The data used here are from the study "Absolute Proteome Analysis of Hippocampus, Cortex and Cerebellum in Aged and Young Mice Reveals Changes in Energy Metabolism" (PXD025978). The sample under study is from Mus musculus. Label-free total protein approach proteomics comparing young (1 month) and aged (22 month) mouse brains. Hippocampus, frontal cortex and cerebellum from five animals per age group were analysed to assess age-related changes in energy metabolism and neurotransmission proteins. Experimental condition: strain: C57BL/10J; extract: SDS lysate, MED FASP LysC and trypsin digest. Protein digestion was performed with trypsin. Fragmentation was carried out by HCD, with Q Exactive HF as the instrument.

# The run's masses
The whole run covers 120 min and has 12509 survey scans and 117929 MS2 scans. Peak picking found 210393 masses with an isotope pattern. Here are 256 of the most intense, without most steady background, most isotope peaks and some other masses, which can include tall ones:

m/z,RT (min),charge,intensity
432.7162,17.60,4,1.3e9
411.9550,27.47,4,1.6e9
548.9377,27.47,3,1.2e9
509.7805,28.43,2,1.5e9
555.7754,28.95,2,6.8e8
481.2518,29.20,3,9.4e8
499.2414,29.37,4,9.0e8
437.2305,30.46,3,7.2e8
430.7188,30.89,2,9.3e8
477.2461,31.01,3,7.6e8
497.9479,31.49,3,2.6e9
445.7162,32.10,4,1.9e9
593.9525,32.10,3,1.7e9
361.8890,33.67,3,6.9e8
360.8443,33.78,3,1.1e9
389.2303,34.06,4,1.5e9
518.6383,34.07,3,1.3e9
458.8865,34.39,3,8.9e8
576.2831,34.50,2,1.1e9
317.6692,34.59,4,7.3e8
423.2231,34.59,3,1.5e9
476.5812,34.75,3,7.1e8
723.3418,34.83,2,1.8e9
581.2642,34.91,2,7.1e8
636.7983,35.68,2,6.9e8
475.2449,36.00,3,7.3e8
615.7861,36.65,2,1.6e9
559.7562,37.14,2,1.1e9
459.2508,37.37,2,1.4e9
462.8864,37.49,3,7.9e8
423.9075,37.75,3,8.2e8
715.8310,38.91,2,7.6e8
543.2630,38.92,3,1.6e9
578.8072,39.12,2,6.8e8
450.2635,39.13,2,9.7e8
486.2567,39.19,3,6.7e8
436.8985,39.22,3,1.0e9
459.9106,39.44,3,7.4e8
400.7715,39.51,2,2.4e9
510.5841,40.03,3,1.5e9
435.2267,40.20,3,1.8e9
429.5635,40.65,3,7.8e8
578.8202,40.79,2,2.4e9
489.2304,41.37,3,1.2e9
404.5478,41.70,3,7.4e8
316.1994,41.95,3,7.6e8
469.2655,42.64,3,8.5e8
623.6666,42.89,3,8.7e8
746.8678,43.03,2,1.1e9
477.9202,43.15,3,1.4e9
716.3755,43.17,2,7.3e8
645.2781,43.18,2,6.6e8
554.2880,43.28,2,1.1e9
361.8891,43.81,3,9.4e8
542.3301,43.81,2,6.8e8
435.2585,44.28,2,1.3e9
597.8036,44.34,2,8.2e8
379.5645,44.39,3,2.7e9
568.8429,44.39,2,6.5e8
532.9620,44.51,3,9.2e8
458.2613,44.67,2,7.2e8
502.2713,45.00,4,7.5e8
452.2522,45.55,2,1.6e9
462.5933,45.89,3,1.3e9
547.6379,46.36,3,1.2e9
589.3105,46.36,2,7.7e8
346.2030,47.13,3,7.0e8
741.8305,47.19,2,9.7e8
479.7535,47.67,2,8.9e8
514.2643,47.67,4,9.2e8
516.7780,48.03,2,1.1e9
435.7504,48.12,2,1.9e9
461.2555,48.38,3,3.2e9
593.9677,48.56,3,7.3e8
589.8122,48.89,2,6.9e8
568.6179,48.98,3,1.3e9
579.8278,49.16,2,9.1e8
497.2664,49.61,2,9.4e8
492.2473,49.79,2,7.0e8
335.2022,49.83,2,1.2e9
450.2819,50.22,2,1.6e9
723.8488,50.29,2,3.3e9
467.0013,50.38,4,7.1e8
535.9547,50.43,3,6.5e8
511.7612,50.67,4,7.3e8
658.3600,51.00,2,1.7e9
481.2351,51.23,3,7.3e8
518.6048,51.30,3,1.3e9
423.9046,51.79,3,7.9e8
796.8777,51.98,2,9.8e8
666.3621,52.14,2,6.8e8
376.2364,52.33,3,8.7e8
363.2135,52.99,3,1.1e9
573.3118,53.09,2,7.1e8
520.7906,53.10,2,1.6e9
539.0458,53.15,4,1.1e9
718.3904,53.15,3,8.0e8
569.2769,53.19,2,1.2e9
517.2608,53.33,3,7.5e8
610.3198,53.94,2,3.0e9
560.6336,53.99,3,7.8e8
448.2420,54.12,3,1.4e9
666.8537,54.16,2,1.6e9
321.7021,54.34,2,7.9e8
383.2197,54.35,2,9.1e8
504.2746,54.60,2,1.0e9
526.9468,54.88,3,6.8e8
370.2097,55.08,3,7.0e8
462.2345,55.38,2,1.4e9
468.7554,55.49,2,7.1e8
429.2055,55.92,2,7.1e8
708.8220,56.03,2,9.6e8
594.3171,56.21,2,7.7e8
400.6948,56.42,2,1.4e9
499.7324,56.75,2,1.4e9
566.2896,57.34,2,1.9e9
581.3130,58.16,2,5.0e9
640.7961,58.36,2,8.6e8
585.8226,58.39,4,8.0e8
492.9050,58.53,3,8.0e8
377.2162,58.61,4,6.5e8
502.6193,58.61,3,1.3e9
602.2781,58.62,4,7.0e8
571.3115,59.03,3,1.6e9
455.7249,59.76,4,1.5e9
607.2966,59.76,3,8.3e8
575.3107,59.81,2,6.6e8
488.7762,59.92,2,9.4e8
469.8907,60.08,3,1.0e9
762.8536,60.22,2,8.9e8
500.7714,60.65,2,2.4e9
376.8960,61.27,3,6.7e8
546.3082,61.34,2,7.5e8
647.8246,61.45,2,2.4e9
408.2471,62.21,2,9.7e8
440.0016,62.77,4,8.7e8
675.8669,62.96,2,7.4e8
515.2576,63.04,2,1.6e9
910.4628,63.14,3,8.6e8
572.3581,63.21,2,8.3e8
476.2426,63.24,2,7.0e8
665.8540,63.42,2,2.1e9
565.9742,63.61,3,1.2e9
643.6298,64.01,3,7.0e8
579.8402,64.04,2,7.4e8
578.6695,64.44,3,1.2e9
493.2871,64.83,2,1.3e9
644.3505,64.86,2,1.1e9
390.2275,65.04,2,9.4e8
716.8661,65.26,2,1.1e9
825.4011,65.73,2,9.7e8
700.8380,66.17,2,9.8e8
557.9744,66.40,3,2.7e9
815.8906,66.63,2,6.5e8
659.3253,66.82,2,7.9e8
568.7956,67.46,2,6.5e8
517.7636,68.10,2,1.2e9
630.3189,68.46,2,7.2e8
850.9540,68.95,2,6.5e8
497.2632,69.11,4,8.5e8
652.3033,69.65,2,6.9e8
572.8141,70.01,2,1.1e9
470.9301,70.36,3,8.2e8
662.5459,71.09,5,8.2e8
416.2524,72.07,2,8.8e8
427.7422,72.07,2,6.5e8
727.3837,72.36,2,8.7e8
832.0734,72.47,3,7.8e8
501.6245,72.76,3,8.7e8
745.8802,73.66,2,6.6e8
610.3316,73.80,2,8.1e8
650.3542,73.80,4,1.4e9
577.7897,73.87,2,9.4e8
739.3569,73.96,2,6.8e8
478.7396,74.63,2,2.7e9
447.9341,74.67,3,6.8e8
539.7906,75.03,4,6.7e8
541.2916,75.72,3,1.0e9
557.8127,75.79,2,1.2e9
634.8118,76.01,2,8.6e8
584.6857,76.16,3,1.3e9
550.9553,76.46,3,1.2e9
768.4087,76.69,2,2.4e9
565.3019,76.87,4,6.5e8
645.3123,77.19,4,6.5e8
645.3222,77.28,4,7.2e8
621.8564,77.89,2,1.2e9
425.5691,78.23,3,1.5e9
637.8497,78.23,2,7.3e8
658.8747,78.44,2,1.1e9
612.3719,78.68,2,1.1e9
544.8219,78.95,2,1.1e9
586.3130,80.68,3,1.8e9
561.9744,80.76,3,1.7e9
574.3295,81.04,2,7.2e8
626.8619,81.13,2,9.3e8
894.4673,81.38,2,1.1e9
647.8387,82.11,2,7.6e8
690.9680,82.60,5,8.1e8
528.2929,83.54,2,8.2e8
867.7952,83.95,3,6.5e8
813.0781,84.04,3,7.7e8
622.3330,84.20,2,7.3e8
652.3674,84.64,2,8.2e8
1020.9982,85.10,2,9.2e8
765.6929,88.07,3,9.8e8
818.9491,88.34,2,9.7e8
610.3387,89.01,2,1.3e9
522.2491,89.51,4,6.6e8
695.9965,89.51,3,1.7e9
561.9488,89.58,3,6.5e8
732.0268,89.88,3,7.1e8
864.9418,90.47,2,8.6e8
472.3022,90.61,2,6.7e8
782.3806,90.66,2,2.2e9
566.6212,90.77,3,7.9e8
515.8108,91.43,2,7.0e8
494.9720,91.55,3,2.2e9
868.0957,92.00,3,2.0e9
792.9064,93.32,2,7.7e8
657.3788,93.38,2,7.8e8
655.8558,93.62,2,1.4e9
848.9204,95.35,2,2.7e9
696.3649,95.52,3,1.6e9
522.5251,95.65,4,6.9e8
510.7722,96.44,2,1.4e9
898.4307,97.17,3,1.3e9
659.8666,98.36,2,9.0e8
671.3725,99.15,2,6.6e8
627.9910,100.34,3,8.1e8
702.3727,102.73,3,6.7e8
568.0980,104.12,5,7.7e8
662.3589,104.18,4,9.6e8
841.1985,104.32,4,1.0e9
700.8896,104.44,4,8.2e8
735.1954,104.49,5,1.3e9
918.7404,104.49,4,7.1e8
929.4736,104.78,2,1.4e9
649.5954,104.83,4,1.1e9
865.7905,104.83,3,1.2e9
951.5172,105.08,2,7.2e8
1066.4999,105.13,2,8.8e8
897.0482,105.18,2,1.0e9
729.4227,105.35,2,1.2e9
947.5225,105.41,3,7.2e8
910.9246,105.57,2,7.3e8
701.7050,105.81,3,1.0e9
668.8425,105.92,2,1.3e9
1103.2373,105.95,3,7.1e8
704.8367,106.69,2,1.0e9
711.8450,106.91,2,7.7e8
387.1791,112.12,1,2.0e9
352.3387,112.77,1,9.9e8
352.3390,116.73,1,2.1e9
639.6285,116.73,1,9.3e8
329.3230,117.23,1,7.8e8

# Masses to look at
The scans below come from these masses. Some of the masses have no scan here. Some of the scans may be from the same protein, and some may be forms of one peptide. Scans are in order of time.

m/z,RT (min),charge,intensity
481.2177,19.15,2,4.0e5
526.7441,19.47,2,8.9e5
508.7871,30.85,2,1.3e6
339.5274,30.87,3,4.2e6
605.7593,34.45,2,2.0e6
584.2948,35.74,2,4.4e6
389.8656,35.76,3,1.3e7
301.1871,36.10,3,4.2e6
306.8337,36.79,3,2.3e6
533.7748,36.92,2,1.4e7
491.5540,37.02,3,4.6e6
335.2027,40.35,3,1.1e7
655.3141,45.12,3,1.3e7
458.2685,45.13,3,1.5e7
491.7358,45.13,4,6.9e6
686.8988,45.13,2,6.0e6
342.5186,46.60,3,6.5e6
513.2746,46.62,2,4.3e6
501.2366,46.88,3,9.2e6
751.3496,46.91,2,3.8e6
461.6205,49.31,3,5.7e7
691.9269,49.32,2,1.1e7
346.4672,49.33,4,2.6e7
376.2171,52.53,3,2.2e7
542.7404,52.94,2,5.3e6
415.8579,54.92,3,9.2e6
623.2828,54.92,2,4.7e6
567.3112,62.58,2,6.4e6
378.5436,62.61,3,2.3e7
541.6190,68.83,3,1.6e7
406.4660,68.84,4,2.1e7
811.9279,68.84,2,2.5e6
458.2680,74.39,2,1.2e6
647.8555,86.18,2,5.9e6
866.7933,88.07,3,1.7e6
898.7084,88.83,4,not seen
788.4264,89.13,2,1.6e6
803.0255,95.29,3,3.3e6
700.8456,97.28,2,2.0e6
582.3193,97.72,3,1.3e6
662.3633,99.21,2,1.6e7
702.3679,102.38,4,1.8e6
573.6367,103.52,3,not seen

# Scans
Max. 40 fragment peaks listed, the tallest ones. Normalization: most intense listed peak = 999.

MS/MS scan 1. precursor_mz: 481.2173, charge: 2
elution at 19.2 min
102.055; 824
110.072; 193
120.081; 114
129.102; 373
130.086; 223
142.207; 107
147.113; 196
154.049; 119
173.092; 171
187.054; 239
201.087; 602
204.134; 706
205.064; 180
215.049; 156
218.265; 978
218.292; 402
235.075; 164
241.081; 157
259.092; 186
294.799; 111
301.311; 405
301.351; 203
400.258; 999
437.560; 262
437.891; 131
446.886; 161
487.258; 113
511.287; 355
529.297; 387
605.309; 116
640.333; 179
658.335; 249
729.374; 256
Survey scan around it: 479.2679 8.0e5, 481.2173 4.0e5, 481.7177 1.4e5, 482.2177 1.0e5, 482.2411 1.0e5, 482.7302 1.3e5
Likeliest peptide: ECAEEPVGK
Assignment confidence: very high
Protein: Golgi apparatus protein 1 (Glg1, Q61543)
Matched peaks: y1 = 147.113, y2 = 204.134, y4 = 400.258, y5 = 529.297, y6 = 658.335, y7 = 729.374, y1-H2O = 129.102, y1-NH3 = 130.086, y5-H2O = 511.287, y6-H2O = 640.333, b2-H2O = 215.049, a1 = 102.055, a2 = 205.064, int(AE-CO) = 173.092, int(AE) = 201.087, int(EE-H2O) = 241.081, int(EE) = 259.092

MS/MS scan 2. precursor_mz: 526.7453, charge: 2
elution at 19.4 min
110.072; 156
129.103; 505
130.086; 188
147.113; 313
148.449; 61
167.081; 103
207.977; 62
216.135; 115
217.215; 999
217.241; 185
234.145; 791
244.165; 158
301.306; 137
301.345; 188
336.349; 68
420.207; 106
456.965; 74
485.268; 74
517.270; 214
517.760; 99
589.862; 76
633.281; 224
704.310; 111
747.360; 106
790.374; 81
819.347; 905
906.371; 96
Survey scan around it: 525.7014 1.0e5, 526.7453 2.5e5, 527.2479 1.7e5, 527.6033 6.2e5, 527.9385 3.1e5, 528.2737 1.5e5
Likeliest peptide: RFCPEADSK
Assignment confidence: very high
Protein: Golgi apparatus protein 1 (Glg1, Q61543)
Matched peaks: y1 = 147.113, y2 = 234.145, y4 = 420.207, b5 = 633.281, b6 = 704.310, b7 = 819.347, b8 = 906.371, y1-H2O = 129.103, y1-NH3 = 130.086, y2-H2O = 216.135

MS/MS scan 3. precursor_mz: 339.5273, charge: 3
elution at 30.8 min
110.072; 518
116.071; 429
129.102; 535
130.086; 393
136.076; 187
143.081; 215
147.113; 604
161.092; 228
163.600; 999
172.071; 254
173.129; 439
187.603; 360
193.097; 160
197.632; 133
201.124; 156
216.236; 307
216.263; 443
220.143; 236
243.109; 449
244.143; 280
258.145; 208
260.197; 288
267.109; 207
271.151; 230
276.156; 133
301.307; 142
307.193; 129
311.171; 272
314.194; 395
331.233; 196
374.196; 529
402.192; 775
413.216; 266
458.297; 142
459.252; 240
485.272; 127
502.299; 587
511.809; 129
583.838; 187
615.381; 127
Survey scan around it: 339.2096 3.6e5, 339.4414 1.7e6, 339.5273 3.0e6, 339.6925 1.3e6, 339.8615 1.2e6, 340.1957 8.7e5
Likeliest peptide: GRGMLGNAIK
Assignment confidence: very high
Protein: Phospholipid hydroperoxide glutathione peroxidase GPX4 (Gpx4, O70325)
Matched peaks: y1 = 147.113, y2 = 260.197, y3 = 331.233, y5 = 502.299, y6 = 615.381, b3 = 271.151, b4 = 402.192, b5²⁺ = 258.145, y1-H2O = 129.102, y1-NH3 = 130.086, y5-NH3 = 485.272, a4 = 374.196, int(GNA) = 243.109

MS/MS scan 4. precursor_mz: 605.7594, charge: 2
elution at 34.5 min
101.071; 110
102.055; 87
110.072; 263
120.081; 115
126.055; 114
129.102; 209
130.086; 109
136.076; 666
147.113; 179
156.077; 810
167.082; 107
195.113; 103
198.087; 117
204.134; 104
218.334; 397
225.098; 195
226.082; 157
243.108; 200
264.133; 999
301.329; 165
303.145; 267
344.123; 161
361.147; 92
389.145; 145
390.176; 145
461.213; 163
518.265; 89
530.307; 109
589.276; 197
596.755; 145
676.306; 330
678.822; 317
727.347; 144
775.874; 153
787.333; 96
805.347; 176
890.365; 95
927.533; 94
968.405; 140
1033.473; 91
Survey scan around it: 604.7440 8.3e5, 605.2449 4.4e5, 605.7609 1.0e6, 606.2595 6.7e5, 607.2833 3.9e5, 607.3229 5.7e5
Likeliest peptide: QNYESGAASFH
Assignment confidence: very high
Protein: Prenylcysteine oxidase 1-like (Pcyox1l, Q8C7K6)
Matched peaks: y1 = 156.077, y2 = 303.145, y3 = 390.176, y4 = 461.213, y6 = 589.276, y7 = 676.306, y8 = 805.347, y9 = 968.405, b2 = 243.108, y8-H2O = 787.333, b2-H2O = 225.098, b2-NH3 = 226.082, b3-NH3 = 389.145, b9-H2O = 890.365, a1 = 101.071, precursor-H2O²⁺ = 596.755, imm(E) = 102.055, imm(H) = 110.072, imm(F) = 120.081, imm(Y) = 136.076

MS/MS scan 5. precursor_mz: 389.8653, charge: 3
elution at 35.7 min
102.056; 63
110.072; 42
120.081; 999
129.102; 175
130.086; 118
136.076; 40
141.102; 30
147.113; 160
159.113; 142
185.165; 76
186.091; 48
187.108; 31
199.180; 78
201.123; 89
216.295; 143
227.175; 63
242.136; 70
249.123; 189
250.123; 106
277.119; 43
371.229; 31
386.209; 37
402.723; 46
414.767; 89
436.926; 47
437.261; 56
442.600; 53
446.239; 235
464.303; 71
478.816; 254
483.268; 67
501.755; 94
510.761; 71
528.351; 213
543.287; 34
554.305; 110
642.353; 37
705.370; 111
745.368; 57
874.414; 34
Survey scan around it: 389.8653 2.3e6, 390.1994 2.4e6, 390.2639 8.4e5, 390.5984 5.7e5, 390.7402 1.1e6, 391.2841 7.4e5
Likeliest peptide: FESVAREVCK
Assignment confidence: very high
Protein: Golgi apparatus protein 1 (Glg1, Q61543)
Matched peaks: y1 = 147.113, y2 = 250.123, y6 = 705.370, y7²⁺ = 402.723, y8²⁺ = 446.239, y9²⁺ = 510.761, b2 = 277.119, y1-H2O = 129.102, y1-NH3 = 130.086, y9-H2O²⁺ = 501.755, a2 = 249.123, int(SV-CO) = 159.113, int(SV) = 187.108, imm(E) = 102.056, imm(F) = 120.081

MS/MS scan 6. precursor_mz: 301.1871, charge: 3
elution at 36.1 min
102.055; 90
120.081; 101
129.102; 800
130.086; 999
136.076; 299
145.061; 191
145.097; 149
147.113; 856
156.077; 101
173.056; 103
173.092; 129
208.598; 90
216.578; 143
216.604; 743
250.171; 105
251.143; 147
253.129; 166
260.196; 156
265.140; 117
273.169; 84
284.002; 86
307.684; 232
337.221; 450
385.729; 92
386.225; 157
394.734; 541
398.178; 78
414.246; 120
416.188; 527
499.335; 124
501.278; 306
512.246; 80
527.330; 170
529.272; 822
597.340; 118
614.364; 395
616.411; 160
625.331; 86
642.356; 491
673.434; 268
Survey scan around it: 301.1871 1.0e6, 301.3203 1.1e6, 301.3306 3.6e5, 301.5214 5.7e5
Likeliest peptide: LDGSRLIK
Assignment confidence: low
Next best: REKDLLK - low
Different peptides fit this precursor.
Protein: Small ribosomal subunit protein eS7 (Rps7, P62082), if the peptide is right
Matched peaks (top candidate): y1 = 147.113, y2 = 260.196, y5 = 616.411, y6 = 673.434, y6²⁺ = 337.221, y7²⁺ = 394.734, b5 = 529.272, b5²⁺ = 265.140, b6 = 642.356, y1-H2O = 129.102, y1-NH3 = 130.086, y7-H2O²⁺ = 385.729, y7-NH3²⁺ = 386.225, b5-NH3 = 512.246, b6-NH3 = 625.331, a5 = 501.278, a6 = 614.364, int(GS) = 145.061, int(DG) = 173.056, int(GSRL) = 414.246, int(DGSR) = 416.188

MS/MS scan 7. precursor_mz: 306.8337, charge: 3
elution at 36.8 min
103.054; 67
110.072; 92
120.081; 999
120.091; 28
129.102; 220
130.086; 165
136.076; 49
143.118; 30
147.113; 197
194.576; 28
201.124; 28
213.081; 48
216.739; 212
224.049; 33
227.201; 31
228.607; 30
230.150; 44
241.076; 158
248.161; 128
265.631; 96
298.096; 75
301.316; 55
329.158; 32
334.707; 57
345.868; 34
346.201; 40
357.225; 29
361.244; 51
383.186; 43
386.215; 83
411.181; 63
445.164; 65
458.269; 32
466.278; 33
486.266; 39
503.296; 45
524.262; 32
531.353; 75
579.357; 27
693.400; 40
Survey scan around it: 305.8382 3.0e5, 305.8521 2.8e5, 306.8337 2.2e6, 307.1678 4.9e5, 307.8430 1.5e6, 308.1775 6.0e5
Likeliest peptide: FCHGILTK
Assignment confidence: very high
Protein: Golgi apparatus protein 1 (Glg1, Q61543)
Matched peaks: y1 = 147.113, y2 = 248.161, y3 = 361.244, y5 = 531.353, y6²⁺ = 334.707, y7²⁺ = 386.215, b3²⁺ = 194.576, b4 = 445.164, y1-H2O = 129.102, y1-NH3 = 130.086, y2-H2O = 230.150, int(CH-CO) = 213.081, int(CH) = 241.076, int(CHG) = 298.096, int(CHGI) = 411.181, imm(H) = 110.072, imm(F) = 120.081

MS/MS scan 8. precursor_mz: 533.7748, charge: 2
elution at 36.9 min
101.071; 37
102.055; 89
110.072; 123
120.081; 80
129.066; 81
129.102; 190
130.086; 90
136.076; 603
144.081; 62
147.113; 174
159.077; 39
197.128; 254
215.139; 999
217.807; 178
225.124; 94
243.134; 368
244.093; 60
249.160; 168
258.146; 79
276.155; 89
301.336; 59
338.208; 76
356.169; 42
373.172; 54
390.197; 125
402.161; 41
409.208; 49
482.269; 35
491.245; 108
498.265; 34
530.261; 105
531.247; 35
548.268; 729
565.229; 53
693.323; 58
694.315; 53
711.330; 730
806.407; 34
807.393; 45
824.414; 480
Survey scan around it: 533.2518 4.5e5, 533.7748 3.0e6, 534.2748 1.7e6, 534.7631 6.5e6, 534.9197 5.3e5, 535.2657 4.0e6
Likeliest peptide: EILYGTNEK
Assignment confidence: very high
Protein: Calcium-binding protein 39 (Cab39, Q06138)
Matched peaks: y1 = 147.113, y2 = 276.155, y3 = 390.197, y4 = 491.245, y5 = 548.268, y6 = 711.330, y6²⁺ = 356.169, y7 = 824.414, b2 = 243.134, y1-H2O = 129.102, y1-NH3 = 130.086, y2-H2O = 258.146, y3-NH3 = 373.172, y5-H2O = 530.261, y5-NH3 = 531.247, y6-H2O = 693.323, y7-H2O = 806.407, y7-NH3 = 807.393, b2-H2O = 225.124, b3-H2O = 338.208, a1 = 102.055, a2 = 215.139, int(GT) = 159.077, int(NE) = 244.093, int(GTNE) = 402.161, imm(Y) = 136.076

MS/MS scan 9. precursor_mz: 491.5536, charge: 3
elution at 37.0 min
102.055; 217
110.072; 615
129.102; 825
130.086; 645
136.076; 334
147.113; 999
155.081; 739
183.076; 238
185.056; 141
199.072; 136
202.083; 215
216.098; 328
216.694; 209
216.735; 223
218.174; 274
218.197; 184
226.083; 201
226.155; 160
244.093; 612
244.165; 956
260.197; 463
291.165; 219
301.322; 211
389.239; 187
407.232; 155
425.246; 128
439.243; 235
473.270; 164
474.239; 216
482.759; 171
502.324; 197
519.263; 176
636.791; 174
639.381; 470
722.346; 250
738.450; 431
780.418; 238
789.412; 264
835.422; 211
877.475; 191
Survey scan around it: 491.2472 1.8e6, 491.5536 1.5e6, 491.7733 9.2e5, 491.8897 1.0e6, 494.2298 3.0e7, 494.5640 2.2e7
Likeliest peptide: EACDQHGPDIYPK
Assignment confidence: high
Protein: Oxygen-dependent coproporphyrinogen-III oxidase, mitochondrial (Cpox, P36552)
Matched peaks: y1 = 147.113, y2 = 244.165, y3 = 407.232, y7 = 789.412, y11²⁺ = 636.791, y1-H2O = 129.102, y1-NH3 = 130.086, y2-H2O = 226.155, y9-NH3²⁺ = 519.263, b2-H2O = 183.076, a1 = 102.055, imm(H) = 110.072, imm(Y) = 136.076

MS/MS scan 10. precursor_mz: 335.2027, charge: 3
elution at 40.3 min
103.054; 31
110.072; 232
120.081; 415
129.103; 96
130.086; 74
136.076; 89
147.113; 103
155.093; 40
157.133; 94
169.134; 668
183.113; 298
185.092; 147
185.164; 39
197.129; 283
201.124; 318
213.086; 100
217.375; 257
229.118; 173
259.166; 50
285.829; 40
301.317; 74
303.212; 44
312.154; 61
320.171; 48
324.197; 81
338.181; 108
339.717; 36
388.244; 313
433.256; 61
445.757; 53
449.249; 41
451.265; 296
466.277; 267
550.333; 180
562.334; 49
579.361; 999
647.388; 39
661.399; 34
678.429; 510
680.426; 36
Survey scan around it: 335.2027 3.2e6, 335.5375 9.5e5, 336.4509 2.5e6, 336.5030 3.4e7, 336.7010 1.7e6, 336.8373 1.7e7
Likeliest peptide: LDPVLYRK
Assignment confidence: very high
Protein: Golgi apparatus protein 1 (Glg1, Q61543)
Matched peaks: y1 = 147.113, y2 = 303.212, y3 = 466.277, y4 = 579.361, y5 = 678.429, y5²⁺ = 339.717, y6²⁺ = 388.244, y6³⁺ = 259.166, y7²⁺ = 445.757, b2 = 229.118, y1-H2O = 129.103, y1-NH3 = 130.086, y3-NH3 = 449.249, y4-NH3 = 562.334, y5-NH3 = 661.399, a2 = 201.124, int(PV-CO) = 169.134, int(DP-CO) = 185.092, int(PV) = 197.129, int(DP) = 213.086, int(DPV) = 312.154, int(YR) = 320.171, int(LYR) = 433.256, imm(Y) = 136.076

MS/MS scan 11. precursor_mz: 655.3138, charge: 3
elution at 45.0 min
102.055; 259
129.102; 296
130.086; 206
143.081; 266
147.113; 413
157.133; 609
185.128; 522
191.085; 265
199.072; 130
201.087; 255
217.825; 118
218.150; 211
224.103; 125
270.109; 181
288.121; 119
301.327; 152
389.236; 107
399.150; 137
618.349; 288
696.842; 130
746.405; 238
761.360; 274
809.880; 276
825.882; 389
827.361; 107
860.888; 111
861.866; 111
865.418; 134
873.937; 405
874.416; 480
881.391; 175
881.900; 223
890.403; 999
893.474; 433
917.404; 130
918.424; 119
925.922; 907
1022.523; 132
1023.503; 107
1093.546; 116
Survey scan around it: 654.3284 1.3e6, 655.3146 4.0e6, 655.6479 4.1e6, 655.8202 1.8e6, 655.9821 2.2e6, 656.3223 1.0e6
Likeliest peptide: LAEEESCREDVTRVCPK
Assignment confidence: high
Protein: Golgi apparatus protein 1 (Glg1, Q61543)
Matched peaks: y1 = 147.113, y12²⁺ = 696.842, y13²⁺ = 761.360, y14²⁺ = 825.882, y15²⁺ = 890.403, y16²⁺ = 925.922, b2 = 185.128, b15²⁺ = 860.888, y1-H2O = 129.102, y1-NH3 = 130.086, y15-H2O²⁺ = 881.391, y16-NH3²⁺ = 917.404, a2 = 157.133, int(AE) = 201.087, imm(E) = 102.055, y15-H2O²⁺ M+1 = 881.900

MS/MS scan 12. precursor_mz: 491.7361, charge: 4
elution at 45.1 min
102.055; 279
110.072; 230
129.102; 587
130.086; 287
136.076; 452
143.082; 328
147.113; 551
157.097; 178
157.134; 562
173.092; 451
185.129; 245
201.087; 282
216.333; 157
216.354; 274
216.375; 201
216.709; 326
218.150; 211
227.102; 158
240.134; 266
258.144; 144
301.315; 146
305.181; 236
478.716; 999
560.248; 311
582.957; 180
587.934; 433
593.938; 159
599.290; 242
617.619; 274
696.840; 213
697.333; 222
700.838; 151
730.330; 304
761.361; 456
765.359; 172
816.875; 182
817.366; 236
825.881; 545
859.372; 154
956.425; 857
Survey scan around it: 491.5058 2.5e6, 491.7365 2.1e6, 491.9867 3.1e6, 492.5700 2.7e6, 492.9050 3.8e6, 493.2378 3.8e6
Same neutral mass as scan 11, at another charge and at about the same time. The peaks in common include scan 11's b2, y1, y12²⁺, y13²⁺ and y14²⁺.
Likeliest peptide: LAEEESCREDVTRVCPK
Assignment confidence: high
Protein: Golgi apparatus protein 1 (Glg1, Q61543)
Matched peaks: y1 = 147.113, y12²⁺ = 696.840, y13²⁺ = 761.361, y14²⁺ = 825.881, y15³⁺ = 593.938, y16³⁺ = 617.619, b2 = 185.129, y1-H2O = 129.102, y1-NH3 = 130.086, y14-H2O²⁺ = 816.875, y14-NH3²⁺ = 817.366, a2 = 157.134, imm(E) = 102.055

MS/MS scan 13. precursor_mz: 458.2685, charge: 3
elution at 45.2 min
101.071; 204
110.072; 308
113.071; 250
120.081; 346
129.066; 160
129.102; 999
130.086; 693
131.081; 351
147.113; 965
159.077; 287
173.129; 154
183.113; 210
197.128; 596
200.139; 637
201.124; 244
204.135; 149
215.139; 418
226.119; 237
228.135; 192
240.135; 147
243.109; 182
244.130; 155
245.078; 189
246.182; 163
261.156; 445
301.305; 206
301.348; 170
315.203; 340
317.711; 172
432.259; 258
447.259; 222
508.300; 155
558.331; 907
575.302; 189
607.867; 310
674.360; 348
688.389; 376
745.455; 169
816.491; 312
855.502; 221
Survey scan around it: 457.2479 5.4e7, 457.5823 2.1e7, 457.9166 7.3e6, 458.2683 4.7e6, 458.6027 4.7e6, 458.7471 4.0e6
Likeliest peptide: GTVGGRLATISVNK
Assignment confidence: high
Protein: Prenylcysteine oxidase 1-like (Pcyox1l, Q8C7K6)
Matched peaks: y1 = 147.113, y2 = 261.156, y2²⁺ = 131.081, y4 = 447.259, y11²⁺ = 558.331, y12²⁺ = 607.867, b2 = 159.077, y1-H2O = 129.102, y1-NH3 = 130.086, y2-NH3 = 244.130, b3-H2O = 240.135

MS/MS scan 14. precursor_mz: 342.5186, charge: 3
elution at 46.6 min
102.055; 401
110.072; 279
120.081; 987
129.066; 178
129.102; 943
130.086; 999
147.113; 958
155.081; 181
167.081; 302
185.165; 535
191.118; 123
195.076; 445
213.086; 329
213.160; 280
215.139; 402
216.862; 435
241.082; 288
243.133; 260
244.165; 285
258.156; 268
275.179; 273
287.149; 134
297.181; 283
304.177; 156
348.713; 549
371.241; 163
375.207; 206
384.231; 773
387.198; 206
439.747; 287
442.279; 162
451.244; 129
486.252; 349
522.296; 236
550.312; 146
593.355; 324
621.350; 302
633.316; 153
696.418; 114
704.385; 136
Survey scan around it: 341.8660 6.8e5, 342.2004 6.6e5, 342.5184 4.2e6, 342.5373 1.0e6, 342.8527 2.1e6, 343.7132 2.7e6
Likeliest peptide: EEAFRFVK
Assignment confidence: very high
Protein: Oxygen-dependent coproporphyrinogen-III oxidase, mitochondrial (Cpox, P36552)
Matched peaks: y1 = 147.113, y4²⁺ = 275.179, y5 = 696.418, y5²⁺ = 348.713, y6²⁺ = 384.231, y1-H2O = 129.102, y1-NH3 = 130.086, y7-H2O²⁺ = 439.747, b2-H2O = 241.082, a1 = 102.055, int(FR) = 304.177, int(FRF) = 451.244, int(FRFV) = 550.312, imm(F) = 120.081

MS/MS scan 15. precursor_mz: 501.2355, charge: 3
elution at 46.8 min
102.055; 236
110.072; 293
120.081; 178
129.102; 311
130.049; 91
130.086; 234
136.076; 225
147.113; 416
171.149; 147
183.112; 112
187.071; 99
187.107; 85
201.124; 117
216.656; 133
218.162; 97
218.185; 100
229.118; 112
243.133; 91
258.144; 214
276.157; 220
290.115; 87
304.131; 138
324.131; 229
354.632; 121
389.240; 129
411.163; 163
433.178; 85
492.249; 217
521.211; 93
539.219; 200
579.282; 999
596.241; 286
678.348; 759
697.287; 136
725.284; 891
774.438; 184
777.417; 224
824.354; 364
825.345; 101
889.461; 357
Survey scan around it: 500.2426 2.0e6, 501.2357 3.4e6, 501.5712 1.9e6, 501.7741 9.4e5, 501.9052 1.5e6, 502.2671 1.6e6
Likeliest peptide: DAHSQGEVVSCLEK
Assignment confidence: very high
Protein: Golgi apparatus protein 1 (Glg1, Q61543)
Matched peaks: y1 = 147.113, y2 = 276.157, y3 = 389.240, y4 = 492.249, y5 = 579.282, y6 = 678.348, y7 = 777.417, b2 = 187.071, b3 = 324.131, b4 = 411.163, b5 = 539.219, b6 = 596.241, b7 = 725.284, b8 = 824.354, y1-H2O = 129.102, y1-NH3 = 130.086, y2-H2O = 258.144, b5-H2O = 521.211, b6-NH3²⁺ = 290.115, b7-NH3²⁺ = 354.632, a7 = 697.287, int(VS) = 187.107, int(EV-CO) = 201.124, int(EV) = 229.118, int(LE) = 243.133, int(SCL) = 304.131, int(SCLE) = 433.178, imm(E) = 102.055, imm(H) = 110.072

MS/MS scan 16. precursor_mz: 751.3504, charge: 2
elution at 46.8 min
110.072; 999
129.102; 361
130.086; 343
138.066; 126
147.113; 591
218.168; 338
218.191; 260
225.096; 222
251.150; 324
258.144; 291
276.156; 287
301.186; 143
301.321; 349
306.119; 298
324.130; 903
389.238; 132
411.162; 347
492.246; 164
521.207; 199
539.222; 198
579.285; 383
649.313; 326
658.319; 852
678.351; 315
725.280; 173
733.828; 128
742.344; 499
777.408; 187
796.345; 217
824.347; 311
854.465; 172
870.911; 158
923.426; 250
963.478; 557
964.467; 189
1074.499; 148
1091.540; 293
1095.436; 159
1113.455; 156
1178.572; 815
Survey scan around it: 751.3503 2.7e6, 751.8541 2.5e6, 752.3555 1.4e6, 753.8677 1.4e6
Same neutral mass as scan 15, at another charge and at about the same time. The peaks in common include that scan's b8, y1, y2, y3, y4, y5, y6 and y7.
Likeliest peptide: DAHSQGEVVSCLEK
Assignment confidence: very high
Protein: Golgi apparatus protein 1 (Glg1, Q61543)
Matched peaks: y1 = 147.113, y2 = 276.156, y3 = 389.238, y4 = 492.246, y5 = 579.285, y6 = 678.351, y7 = 777.408, y9 = 963.478, y10 = 1091.540, y11 = 1178.572, y12²⁺ = 658.319, b3 = 324.130, b4 = 411.162, b5 = 539.222, b7 = 725.280, b8 = 824.347, b9 = 923.426, b11 = 1113.455, y1-H2O = 129.102, y1-NH3 = 130.086, y2-H2O = 258.144, y10-NH3 = 1074.499, y12-H2O²⁺ = 649.313, b3-H2O = 306.119, b5-H2O = 521.207, b11-H2O = 1095.436, precursor-H2O²⁺ = 742.344, int(HS) = 225.096, imm(H) = 110.072

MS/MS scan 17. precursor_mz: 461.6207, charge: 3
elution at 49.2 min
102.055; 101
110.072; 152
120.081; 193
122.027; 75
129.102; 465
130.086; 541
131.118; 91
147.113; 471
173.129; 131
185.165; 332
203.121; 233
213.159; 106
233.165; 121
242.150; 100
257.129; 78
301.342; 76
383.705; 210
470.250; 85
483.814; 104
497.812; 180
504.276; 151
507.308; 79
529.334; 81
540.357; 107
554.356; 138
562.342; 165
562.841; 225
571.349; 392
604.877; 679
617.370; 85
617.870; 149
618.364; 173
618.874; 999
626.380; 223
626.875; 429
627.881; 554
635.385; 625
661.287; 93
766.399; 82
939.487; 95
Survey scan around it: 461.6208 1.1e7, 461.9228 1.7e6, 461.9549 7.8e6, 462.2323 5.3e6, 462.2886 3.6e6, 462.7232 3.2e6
Likeliest peptide: IQVRLVRELEK
Assignment confidence: very high
Protein: Small ribosomal subunit protein eS7 (Rps7, P62082)
Matched peaks: y1 = 147.113, y10²⁺ = 635.385, b2 = 242.150, b8²⁺ = 497.812, b9²⁺ = 554.356, b10²⁺ = 618.874, y1-H2O = 129.102, y1-NH3 = 130.086, y9-NH3²⁺ = 562.841, y10-H2O²⁺ = 626.380, y10-NH3²⁺ = 626.875, int(LV-CO) = 185.165, int(LV) = 213.159, imm(E) = 102.055

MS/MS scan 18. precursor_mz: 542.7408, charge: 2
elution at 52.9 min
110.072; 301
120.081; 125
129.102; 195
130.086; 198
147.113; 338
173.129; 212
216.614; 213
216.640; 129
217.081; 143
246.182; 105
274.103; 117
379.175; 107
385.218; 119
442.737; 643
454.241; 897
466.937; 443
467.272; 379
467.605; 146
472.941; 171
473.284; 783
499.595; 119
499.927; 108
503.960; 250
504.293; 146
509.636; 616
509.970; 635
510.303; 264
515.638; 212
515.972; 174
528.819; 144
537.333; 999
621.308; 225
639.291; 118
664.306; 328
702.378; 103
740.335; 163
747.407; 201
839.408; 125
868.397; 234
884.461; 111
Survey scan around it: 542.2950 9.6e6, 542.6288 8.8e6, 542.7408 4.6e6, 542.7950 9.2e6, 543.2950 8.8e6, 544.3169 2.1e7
Likeliest peptide: TDGFGIDTCR
Assignment confidence: high
Protein: Calpain small subunit 1 (Capns1, O88456)
Matched peaks: y3 = 379.175, y6 = 664.306, y8 = 868.397, b2 = 217.081, b3 = 274.103, imm(F) = 120.081
Likely interfering peptide: SLHDALCVVK, charge 2, m/z 542.79; its peaks: y1 = 147.113, y2 = 246.182, b7 = 740.335, y7 = 747.407, b8 = 839.408, y8 = 884.461

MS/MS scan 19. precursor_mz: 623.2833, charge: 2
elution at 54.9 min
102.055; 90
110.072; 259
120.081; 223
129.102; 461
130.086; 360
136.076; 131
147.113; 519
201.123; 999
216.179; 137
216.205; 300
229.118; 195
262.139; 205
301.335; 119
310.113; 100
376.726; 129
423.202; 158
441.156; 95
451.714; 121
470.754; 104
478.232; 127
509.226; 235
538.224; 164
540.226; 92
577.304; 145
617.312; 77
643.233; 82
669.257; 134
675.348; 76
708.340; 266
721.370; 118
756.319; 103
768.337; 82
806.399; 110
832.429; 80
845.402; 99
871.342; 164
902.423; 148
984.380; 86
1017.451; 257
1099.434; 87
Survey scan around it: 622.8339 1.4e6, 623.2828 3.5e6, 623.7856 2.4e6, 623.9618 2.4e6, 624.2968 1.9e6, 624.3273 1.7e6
Likeliest peptide: DIDGHMVCLDK
Assignment confidence: very high
Protein: Phospholipid hydroperoxide glutathione peroxidase GPX4 (Gpx4, O70325)
Matched peaks: y1 = 147.113, y2 = 262.139, y4 = 478.232, y5 = 577.304, y6 = 708.340, y7 = 845.402, y7²⁺ = 423.202, y8 = 902.423, y8²⁺ = 451.714, y9 = 1017.451, y9²⁺ = 509.226, b2 = 229.118, b5 = 538.224, b6 = 669.257, b7 = 768.337, b8 = 871.342, y1-H2O = 129.102, y1-NH3 = 130.086, a2 = 201.123, int(DGH) = 310.113, int(DGHM) = 441.156, imm(H) = 110.072

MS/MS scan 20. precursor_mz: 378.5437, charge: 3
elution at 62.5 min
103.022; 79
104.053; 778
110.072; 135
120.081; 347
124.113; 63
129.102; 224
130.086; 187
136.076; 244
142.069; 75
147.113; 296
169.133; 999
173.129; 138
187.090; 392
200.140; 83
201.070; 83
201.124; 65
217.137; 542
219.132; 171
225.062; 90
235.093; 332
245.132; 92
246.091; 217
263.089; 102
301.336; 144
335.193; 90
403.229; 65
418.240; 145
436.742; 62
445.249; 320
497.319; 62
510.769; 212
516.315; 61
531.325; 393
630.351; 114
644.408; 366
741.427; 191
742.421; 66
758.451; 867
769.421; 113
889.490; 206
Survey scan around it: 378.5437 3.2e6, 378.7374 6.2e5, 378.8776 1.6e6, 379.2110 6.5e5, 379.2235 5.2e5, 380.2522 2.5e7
Likeliest peptide: LMMNLLRDK
Assignment confidence: very high
Protein: Calcium-binding protein 39 (Cab39, Q06138) (or a close relative)
Matched peaks: y1 = 147.113, y3 = 418.240, y4 = 531.325, y5 = 644.408, y6 = 758.451, y7 = 889.490, y7²⁺ = 445.249, y8²⁺ = 510.769, b2 = 245.132, b7²⁺ = 436.742, y1-H2O = 129.102, y1-NH3 = 130.086, y6-NH3 = 741.427, a2 = 217.137, int(MM-CO) = 235.093, int(MN) = 246.091, int(MM) = 263.089, int(NLLR) = 497.319, imm(M) = 104.053

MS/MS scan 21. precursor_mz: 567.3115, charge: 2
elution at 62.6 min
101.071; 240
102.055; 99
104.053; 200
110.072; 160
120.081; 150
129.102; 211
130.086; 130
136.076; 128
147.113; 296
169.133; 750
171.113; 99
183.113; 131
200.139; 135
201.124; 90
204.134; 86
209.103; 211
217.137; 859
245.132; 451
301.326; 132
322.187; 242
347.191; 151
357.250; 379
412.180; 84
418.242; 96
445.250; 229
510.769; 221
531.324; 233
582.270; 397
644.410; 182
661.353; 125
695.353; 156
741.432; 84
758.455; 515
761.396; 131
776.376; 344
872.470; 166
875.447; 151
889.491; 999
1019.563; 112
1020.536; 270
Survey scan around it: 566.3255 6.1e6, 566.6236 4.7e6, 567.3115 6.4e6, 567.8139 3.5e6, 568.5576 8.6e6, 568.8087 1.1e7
The same neutral mass as scan 20, at another charge and at about the same time. Recurring here: that scan's y1, y3, y4, y5, y6, y7, y7²⁺ and y8²⁺.
Likeliest peptide: LMMNLLRDK
Assignment confidence: very high
Protein: Calcium-binding protein 39 (Cab39, Q06138) (or a close relative)
Matched peaks: y1 = 147.113, y3 = 418.242, y4 = 531.324, y5 = 644.410, y6 = 758.455, y7 = 889.491, y7²⁺ = 445.250, y8 = 1020.536, y8²⁺ = 510.769, b2 = 245.132, b7 = 872.470, y1-H2O = 129.102, y1-NH3 = 130.086, y6-NH3 = 741.432, a2 = 217.137, imm(M) = 104.053

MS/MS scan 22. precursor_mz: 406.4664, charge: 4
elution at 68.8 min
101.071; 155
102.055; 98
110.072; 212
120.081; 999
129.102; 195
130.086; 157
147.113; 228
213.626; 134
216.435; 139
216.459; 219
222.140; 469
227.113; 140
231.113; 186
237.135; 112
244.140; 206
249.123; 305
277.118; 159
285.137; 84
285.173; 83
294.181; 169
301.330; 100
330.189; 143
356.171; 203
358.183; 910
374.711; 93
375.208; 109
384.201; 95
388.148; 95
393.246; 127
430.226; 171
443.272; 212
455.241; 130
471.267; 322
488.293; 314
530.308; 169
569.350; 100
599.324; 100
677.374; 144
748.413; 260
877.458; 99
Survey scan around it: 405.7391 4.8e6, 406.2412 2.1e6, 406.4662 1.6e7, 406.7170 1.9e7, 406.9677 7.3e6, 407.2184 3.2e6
Likeliest peptide: SRNIQFEAFHVFK
Assignment confidence: very high
Protein: Calcium-binding protein 39 (Cab39, Q06138)
Matched peaks: y1 = 147.113, y2 = 294.181, y3 = 393.246, y4 = 530.308, y5 = 677.374, y6 = 748.413, y6²⁺ = 374.711, y7 = 877.458, b2 = 244.140, b3 = 358.183, b4 = 471.267, b5 = 599.324, y1-H2O = 129.102, y1-NH3 = 130.086, y7-H2O²⁺ = 430.226, b2-NH3 = 227.113, a3 = 330.189, a4 = 443.272, int(HV) = 237.135, int(FE-CO) = 249.123, int(FE) = 277.118, int(AFH) = 356.171, int(FHV) = 384.201, int(AFHV) = 455.241, imm(Q) = 101.071, imm(E) = 102.055, imm(H) = 110.072, imm(F) = 120.081

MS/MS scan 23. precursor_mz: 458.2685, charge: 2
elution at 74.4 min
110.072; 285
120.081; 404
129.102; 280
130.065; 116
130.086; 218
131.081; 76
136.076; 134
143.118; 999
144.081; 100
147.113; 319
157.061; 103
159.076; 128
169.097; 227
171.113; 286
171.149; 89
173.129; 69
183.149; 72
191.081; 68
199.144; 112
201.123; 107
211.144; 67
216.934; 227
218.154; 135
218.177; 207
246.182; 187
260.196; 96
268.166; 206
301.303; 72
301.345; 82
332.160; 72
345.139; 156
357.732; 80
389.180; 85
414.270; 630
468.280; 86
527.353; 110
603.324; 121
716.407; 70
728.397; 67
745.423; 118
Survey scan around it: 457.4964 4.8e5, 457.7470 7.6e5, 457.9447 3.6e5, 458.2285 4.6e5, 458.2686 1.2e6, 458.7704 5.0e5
Likeliest peptide: AVAM[Oxidation]LIGPK
Assignment confidence: high
Protein: Hydroxymethylglutaryl-CoA synthase, mitochondrial (Hmgcs2, P54869)
Matched peaks: y1 = 147.113, y4 = 414.270, y5 = 527.353, y7 = 745.423, b2 = 171.113, b4 = 389.180, y1-H2O = 129.102, y1-NH3 = 130.086, y7-NH3 = 728.397, a2 = 143.118, int(IGP) = 268.166

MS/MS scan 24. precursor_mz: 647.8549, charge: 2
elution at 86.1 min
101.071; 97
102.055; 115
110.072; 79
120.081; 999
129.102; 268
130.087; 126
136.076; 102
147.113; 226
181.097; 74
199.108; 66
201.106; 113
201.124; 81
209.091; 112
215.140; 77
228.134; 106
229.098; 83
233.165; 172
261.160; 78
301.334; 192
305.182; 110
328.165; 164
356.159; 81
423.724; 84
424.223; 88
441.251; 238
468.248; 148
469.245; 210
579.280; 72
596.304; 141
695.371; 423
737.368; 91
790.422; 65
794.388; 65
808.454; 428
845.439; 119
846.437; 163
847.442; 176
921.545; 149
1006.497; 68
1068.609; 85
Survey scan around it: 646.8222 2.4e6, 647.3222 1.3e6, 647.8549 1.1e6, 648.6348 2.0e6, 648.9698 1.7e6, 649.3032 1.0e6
Likeliest peptide: EPFLLVQYSAK
Assignment confidence: very high
Protein: Stannin (Snn, P61807)
Matched peaks: y1 = 147.113, y3 = 305.182, y4 = 468.248, y5 = 596.304, y6 = 695.371, y7 = 808.454, y8 = 921.545, y9 = 1068.609, y1-H2O = 129.102, y1-NH3 = 130.087, y2-NH3 = 201.124, y5-NH3 = 579.280, b2-H2O = 209.091, b3-H2O = 356.159, b4-H2O = 469.245, a1 = 102.055, a2 = 199.108, int(VQ) = 228.134, int(FL-CO) = 233.165, int(FL) = 261.160, imm(Q) = 101.071, imm(F) = 120.081, imm(Y) = 136.076

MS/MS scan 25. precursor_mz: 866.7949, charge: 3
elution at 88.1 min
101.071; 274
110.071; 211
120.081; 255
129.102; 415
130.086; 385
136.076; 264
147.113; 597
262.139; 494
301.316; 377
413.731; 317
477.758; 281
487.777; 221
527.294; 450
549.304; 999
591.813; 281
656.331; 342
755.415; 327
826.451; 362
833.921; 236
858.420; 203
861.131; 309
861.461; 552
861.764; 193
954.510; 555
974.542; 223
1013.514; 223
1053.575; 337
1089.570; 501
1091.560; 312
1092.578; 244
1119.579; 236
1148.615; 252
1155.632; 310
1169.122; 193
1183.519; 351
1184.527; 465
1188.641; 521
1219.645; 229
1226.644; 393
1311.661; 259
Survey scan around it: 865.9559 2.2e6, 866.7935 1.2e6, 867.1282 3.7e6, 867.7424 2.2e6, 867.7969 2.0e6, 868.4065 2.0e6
Likeliest peptide: RLQQTQAQVEEVVDIMRVNVDK
Assignment confidence: very high
Protein: Vesicle-associated membrane protein 1 (Vamp1, Q62442)
Matched peaks: y1 = 147.113, y2 = 262.139, y7 = 861.461, y8 = 974.542, y8²⁺ = 487.777, y9 = 1089.570, y10 = 1188.641, b6 = 755.415, b7 = 826.451, b7²⁺ = 413.731, b8 = 954.510, b8²⁺ = 477.758, b9 = 1053.575, b9²⁺ = 527.294, b10²⁺ = 591.813, b11 = 1311.661, b11²⁺ = 656.331, b19²⁺ = 1119.579, b20²⁺ = 1169.122, b21²⁺ = 1226.644, y1-H2O = 129.102, y1-NH3 = 130.086, imm(Q) = 101.071

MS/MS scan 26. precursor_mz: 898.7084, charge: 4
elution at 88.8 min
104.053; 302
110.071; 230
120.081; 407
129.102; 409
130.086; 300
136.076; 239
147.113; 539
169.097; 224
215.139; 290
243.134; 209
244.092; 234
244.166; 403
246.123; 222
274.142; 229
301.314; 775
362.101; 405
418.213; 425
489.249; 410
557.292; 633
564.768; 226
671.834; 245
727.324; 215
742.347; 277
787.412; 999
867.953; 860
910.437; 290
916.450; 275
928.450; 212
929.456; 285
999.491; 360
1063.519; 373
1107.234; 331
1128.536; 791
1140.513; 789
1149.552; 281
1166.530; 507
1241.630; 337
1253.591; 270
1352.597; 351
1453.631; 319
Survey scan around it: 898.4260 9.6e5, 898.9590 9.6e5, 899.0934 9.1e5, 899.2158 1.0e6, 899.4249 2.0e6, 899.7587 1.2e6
Likeliest peptide: none found

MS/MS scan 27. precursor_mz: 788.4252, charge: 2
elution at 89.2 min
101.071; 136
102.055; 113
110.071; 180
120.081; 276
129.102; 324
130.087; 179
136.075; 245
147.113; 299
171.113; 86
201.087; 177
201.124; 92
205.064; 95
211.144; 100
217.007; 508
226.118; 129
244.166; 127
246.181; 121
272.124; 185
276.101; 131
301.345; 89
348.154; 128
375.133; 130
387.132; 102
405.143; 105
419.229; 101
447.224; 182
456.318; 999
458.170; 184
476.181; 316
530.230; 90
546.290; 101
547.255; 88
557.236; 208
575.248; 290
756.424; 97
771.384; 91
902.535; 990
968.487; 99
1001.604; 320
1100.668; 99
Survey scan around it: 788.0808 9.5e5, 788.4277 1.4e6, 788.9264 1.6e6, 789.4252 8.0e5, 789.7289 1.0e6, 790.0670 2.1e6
Likeliest peptide: TCAEAVVPSYVPIVK
Assignment confidence: very high
Protein: Oxygen-dependent coproporphyrinogen-III oxidase, mitochondrial (Cpox, P36552)
Matched peaks: y1 = 147.113, y2 = 246.181, y4 = 456.318, y8 = 902.535, y9 = 1001.604, y10 = 1100.668, b2 = 205.064, b3 = 276.101, b4 = 405.143, b5 = 476.181, b6 = 575.248, y1-H2O = 129.102, y1-NH3 = 130.087, b4-H2O = 387.132, b5-H2O = 458.170, b6-H2O = 557.236, a6 = 547.255, int(AV) = 171.113, int(AE) = 201.087, int(PI) = 211.144, int(AEA) = 272.124, int(PSY) = 348.154, int(CAEA) = 375.133, int(VPSY) = 447.224, imm(E) = 102.055, imm(Y) = 136.075

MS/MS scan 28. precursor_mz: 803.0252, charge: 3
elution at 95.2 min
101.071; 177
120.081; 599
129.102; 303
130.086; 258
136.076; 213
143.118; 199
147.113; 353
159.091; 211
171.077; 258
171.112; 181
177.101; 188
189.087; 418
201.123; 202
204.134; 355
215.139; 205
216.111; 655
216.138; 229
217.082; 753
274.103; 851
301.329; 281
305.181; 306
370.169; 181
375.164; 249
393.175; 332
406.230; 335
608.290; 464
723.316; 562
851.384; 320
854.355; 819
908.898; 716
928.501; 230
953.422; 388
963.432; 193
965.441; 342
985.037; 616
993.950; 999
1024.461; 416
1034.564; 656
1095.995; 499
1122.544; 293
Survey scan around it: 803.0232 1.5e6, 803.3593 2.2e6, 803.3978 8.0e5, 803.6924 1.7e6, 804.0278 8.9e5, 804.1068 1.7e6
Likeliest peptide: TDGFGIDTCRSMVAVMDSDTTGK
Assignment confidence: very high
Protein: Calpain small subunit 1 (Capns1, O88456)
Matched peaks: y1 = 147.113, y2 = 204.134, y3 = 305.181, y4 = 406.230, y6 = 608.290, y7 = 723.316, y8 = 854.355, y9 = 953.422, y10 = 1024.461, y16²⁺ = 851.384, y17²⁺ = 908.898, y18²⁺ = 965.441, y19²⁺ = 993.950, y21²⁺ = 1095.995, b2 = 217.082, b3 = 274.103, y1-H2O = 129.102, y1-NH3 = 130.086, a2 = 189.087, int(GI-CO) = 143.118, int(GI) = 171.112, imm(F) = 120.081

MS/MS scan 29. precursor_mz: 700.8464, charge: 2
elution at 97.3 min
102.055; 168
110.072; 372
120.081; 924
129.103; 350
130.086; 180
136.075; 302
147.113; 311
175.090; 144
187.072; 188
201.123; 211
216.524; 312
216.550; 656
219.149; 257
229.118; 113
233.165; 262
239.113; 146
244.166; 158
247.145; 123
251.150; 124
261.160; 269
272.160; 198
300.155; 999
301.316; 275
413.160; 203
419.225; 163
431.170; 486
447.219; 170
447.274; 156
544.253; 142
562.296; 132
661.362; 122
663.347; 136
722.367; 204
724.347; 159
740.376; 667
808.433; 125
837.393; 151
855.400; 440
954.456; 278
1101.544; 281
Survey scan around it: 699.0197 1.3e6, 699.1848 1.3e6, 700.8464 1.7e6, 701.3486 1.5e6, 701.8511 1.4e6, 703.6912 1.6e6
Likeliest peptide: ADIFVDPVLHTAC
Assignment confidence: very high
Protein: Golgi apparatus protein 1 (Glg1, Q61543)
Matched peaks: y4 = 431.170, y5 = 544.253, y7 = 740.376, y8 = 855.400, y9 = 954.456, y10 = 1101.544, b2 = 187.072, b3 = 300.155, b4 = 447.219, y4-H2O = 413.160, y7-H2O = 722.367, y8-H2O = 837.393, a3 = 272.160, a4 = 419.225, int(DI-CO) = 201.123, int(FV-CO) = 219.149, int(DI) = 229.118, int(IF-CO) = 233.165, int(HT) = 239.113, int(FV) = 247.145, int(LH) = 251.150, int(IF) = 261.160, int(PVLH) = 447.274, imm(H) = 110.072, imm(F) = 120.081

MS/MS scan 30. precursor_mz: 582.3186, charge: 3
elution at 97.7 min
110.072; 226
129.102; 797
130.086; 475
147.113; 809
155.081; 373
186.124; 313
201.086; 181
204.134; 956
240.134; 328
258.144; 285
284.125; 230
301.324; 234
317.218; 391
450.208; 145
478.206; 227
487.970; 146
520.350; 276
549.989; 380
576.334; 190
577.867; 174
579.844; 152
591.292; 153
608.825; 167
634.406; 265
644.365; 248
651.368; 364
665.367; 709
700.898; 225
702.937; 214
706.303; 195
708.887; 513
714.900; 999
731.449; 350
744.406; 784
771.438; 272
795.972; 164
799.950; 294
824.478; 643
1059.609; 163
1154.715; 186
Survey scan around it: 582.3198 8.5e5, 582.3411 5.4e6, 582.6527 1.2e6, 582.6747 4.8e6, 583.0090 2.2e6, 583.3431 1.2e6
Likeliest peptide: GSIAEEVSSIRNILEK
Assignment confidence: high
Protein: NFX1-type zinc finger-containing protein 1 (Znfx1, Q8R151)
Matched peaks: y1 = 147.113, y9 = 1059.609, y10²⁺ = 579.844, y11²⁺ = 644.365, y12²⁺ = 708.887, y13²⁺ = 744.406, b3 = 258.144, y1-H2O = 129.102, y1-NH3 = 130.086, b3-H2O = 240.134

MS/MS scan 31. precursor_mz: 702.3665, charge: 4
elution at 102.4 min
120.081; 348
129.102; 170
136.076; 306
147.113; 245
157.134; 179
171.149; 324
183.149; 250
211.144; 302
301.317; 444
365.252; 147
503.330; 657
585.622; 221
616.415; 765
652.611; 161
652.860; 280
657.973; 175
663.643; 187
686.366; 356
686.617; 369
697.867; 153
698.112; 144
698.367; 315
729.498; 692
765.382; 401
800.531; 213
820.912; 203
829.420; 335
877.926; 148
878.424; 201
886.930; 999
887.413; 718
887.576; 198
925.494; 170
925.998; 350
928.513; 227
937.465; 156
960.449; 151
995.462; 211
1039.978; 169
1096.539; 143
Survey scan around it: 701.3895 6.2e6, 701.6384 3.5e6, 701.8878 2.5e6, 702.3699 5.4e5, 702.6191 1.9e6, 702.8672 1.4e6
Likeliest peptide: unassigned

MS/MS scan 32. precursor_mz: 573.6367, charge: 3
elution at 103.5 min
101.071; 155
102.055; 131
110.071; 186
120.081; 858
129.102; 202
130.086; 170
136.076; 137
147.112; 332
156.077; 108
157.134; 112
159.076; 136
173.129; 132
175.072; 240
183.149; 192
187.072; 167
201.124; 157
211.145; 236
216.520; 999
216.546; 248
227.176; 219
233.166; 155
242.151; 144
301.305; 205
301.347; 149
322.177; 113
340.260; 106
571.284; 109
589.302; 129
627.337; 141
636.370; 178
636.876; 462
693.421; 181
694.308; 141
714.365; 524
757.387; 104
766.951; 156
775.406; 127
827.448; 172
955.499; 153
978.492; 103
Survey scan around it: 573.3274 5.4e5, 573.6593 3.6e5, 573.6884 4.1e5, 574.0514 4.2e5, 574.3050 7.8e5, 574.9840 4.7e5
Likeliest peptide: unassigned

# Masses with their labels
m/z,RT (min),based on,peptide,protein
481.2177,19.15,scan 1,ECAEEPVGK,Glg1
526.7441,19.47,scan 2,RFCPEADSK,Glg1
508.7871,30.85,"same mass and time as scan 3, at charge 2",GRGMLGNAIK,Gpx4
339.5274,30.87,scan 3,GRGMLGNAIK,Gpx4
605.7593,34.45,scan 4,QNYESGAASFH,Pcyox1l
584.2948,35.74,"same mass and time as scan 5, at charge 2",FESVAREVCK,Glg1
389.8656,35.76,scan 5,FESVAREVCK,Glg1
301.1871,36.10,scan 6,LDGSRLIK (only a guess),"Rps7, if the peptide is right"
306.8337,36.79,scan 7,FCHGILTK,Glg1
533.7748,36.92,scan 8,EILYGTNEK,Cab39
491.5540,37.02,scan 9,EACDQHGPDIYPK,Cpox
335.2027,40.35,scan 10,LDPVLYRK,Glg1
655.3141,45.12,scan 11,LAEEESCREDVTRVCPK,Glg1
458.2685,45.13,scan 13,GTVGGRLATISVNK,Pcyox1l
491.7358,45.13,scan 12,LAEEESCREDVTRVCPK,Glg1
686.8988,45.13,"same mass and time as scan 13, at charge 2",GTVGGRLATISVNK,Pcyox1l
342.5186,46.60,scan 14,EEAFRFVK,Cpox
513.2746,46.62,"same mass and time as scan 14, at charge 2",EEAFRFVK,Cpox
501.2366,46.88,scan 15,DAHSQGEVVSCLEK,Glg1
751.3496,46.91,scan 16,DAHSQGEVVSCLEK,Glg1
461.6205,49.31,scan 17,IQVRLVRELEK,Rps7
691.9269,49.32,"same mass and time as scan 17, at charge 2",IQVRLVRELEK,Rps7
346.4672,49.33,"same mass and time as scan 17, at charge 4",IQVRLVRELEK,Rps7
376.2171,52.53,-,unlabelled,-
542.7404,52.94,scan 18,TDGFGIDTCR,Capns1
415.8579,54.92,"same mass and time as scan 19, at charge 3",DIDGHMVCLDK,Gpx4
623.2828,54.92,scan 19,DIDGHMVCLDK,Gpx4
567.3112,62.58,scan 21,LMMNLLRDK,Cab39 (or a close relative)
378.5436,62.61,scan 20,LMMNLLRDK,Cab39 (or a close relative)
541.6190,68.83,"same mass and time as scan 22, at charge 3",SRNIQFEAFHVFK,Cab39
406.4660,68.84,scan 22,SRNIQFEAFHVFK,Cab39
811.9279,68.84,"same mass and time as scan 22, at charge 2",SRNIQFEAFHVFK,Cab39
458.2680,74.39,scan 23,AVAM[Oxidation]LIGPK,Hmgcs2
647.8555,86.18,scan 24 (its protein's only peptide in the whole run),EPFLLVQYSAK,Snn (rests on one peptide)
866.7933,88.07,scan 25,RLQQTQAQVEEVVDIMRVNVDK,Vamp1
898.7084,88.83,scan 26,unlabelled,-
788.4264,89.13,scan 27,TCAEAVVPSYVPIVK,Cpox
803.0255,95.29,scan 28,TDGFGIDTCRSMVAVMDSDTTGK,Capns1
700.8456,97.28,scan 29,ADIFVDPVLHTAC,Glg1
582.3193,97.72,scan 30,GSIAEEVSSIRNILEK,Znfx1
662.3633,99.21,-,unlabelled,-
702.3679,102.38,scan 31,unlabelled,-
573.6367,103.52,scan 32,unlabelled,-

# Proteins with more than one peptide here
- Scans 1, 2, 5, 7, 10, 11, 12, 15, 16 and 29: 8 peptides of Golgi apparatus protein 1 (Glg1, Q61543). These scans cover residues 108-124, 168-177, 185-193, 255-268, 555-562, 886-894, 945-952 and 1055-1067 of its 1175 residues.
- Scans 3 and 19: 2 peptides of Phospholipid hydroperoxide glutathione peroxidase GPX4 (Gpx4, O70325). These scans cover residues 48-58 and 153-162 of its 197 residues.
- Scans 4 and 13: 2 peptides of Prenylcysteine oxidase 1-like (Pcyox1l, Q8C7K6). These scans cover residues 61-85 of its 495 residues.
- Scans 8, 20, 21 and 22: 3 peptides of Calcium-binding protein 39 (Cab39, Q06138). These scans cover residues 52-60 and 258-279 of its 341 residues. 1 of the peptides could also come from a close relative.
- Scans 9, 14 and 27: 3 peptides of Oxygen-dependent coproporphyrinogen-III oxidase, mitochondrial (Cpox, P36552). These scans cover residues 291-303 and 337-359 of its 443 residues.
- Scans 18 and 28: 2 peptides of Calpain small subunit 1 (Capns1, O88456). These scans cover residues 136-158 of its 268 residues.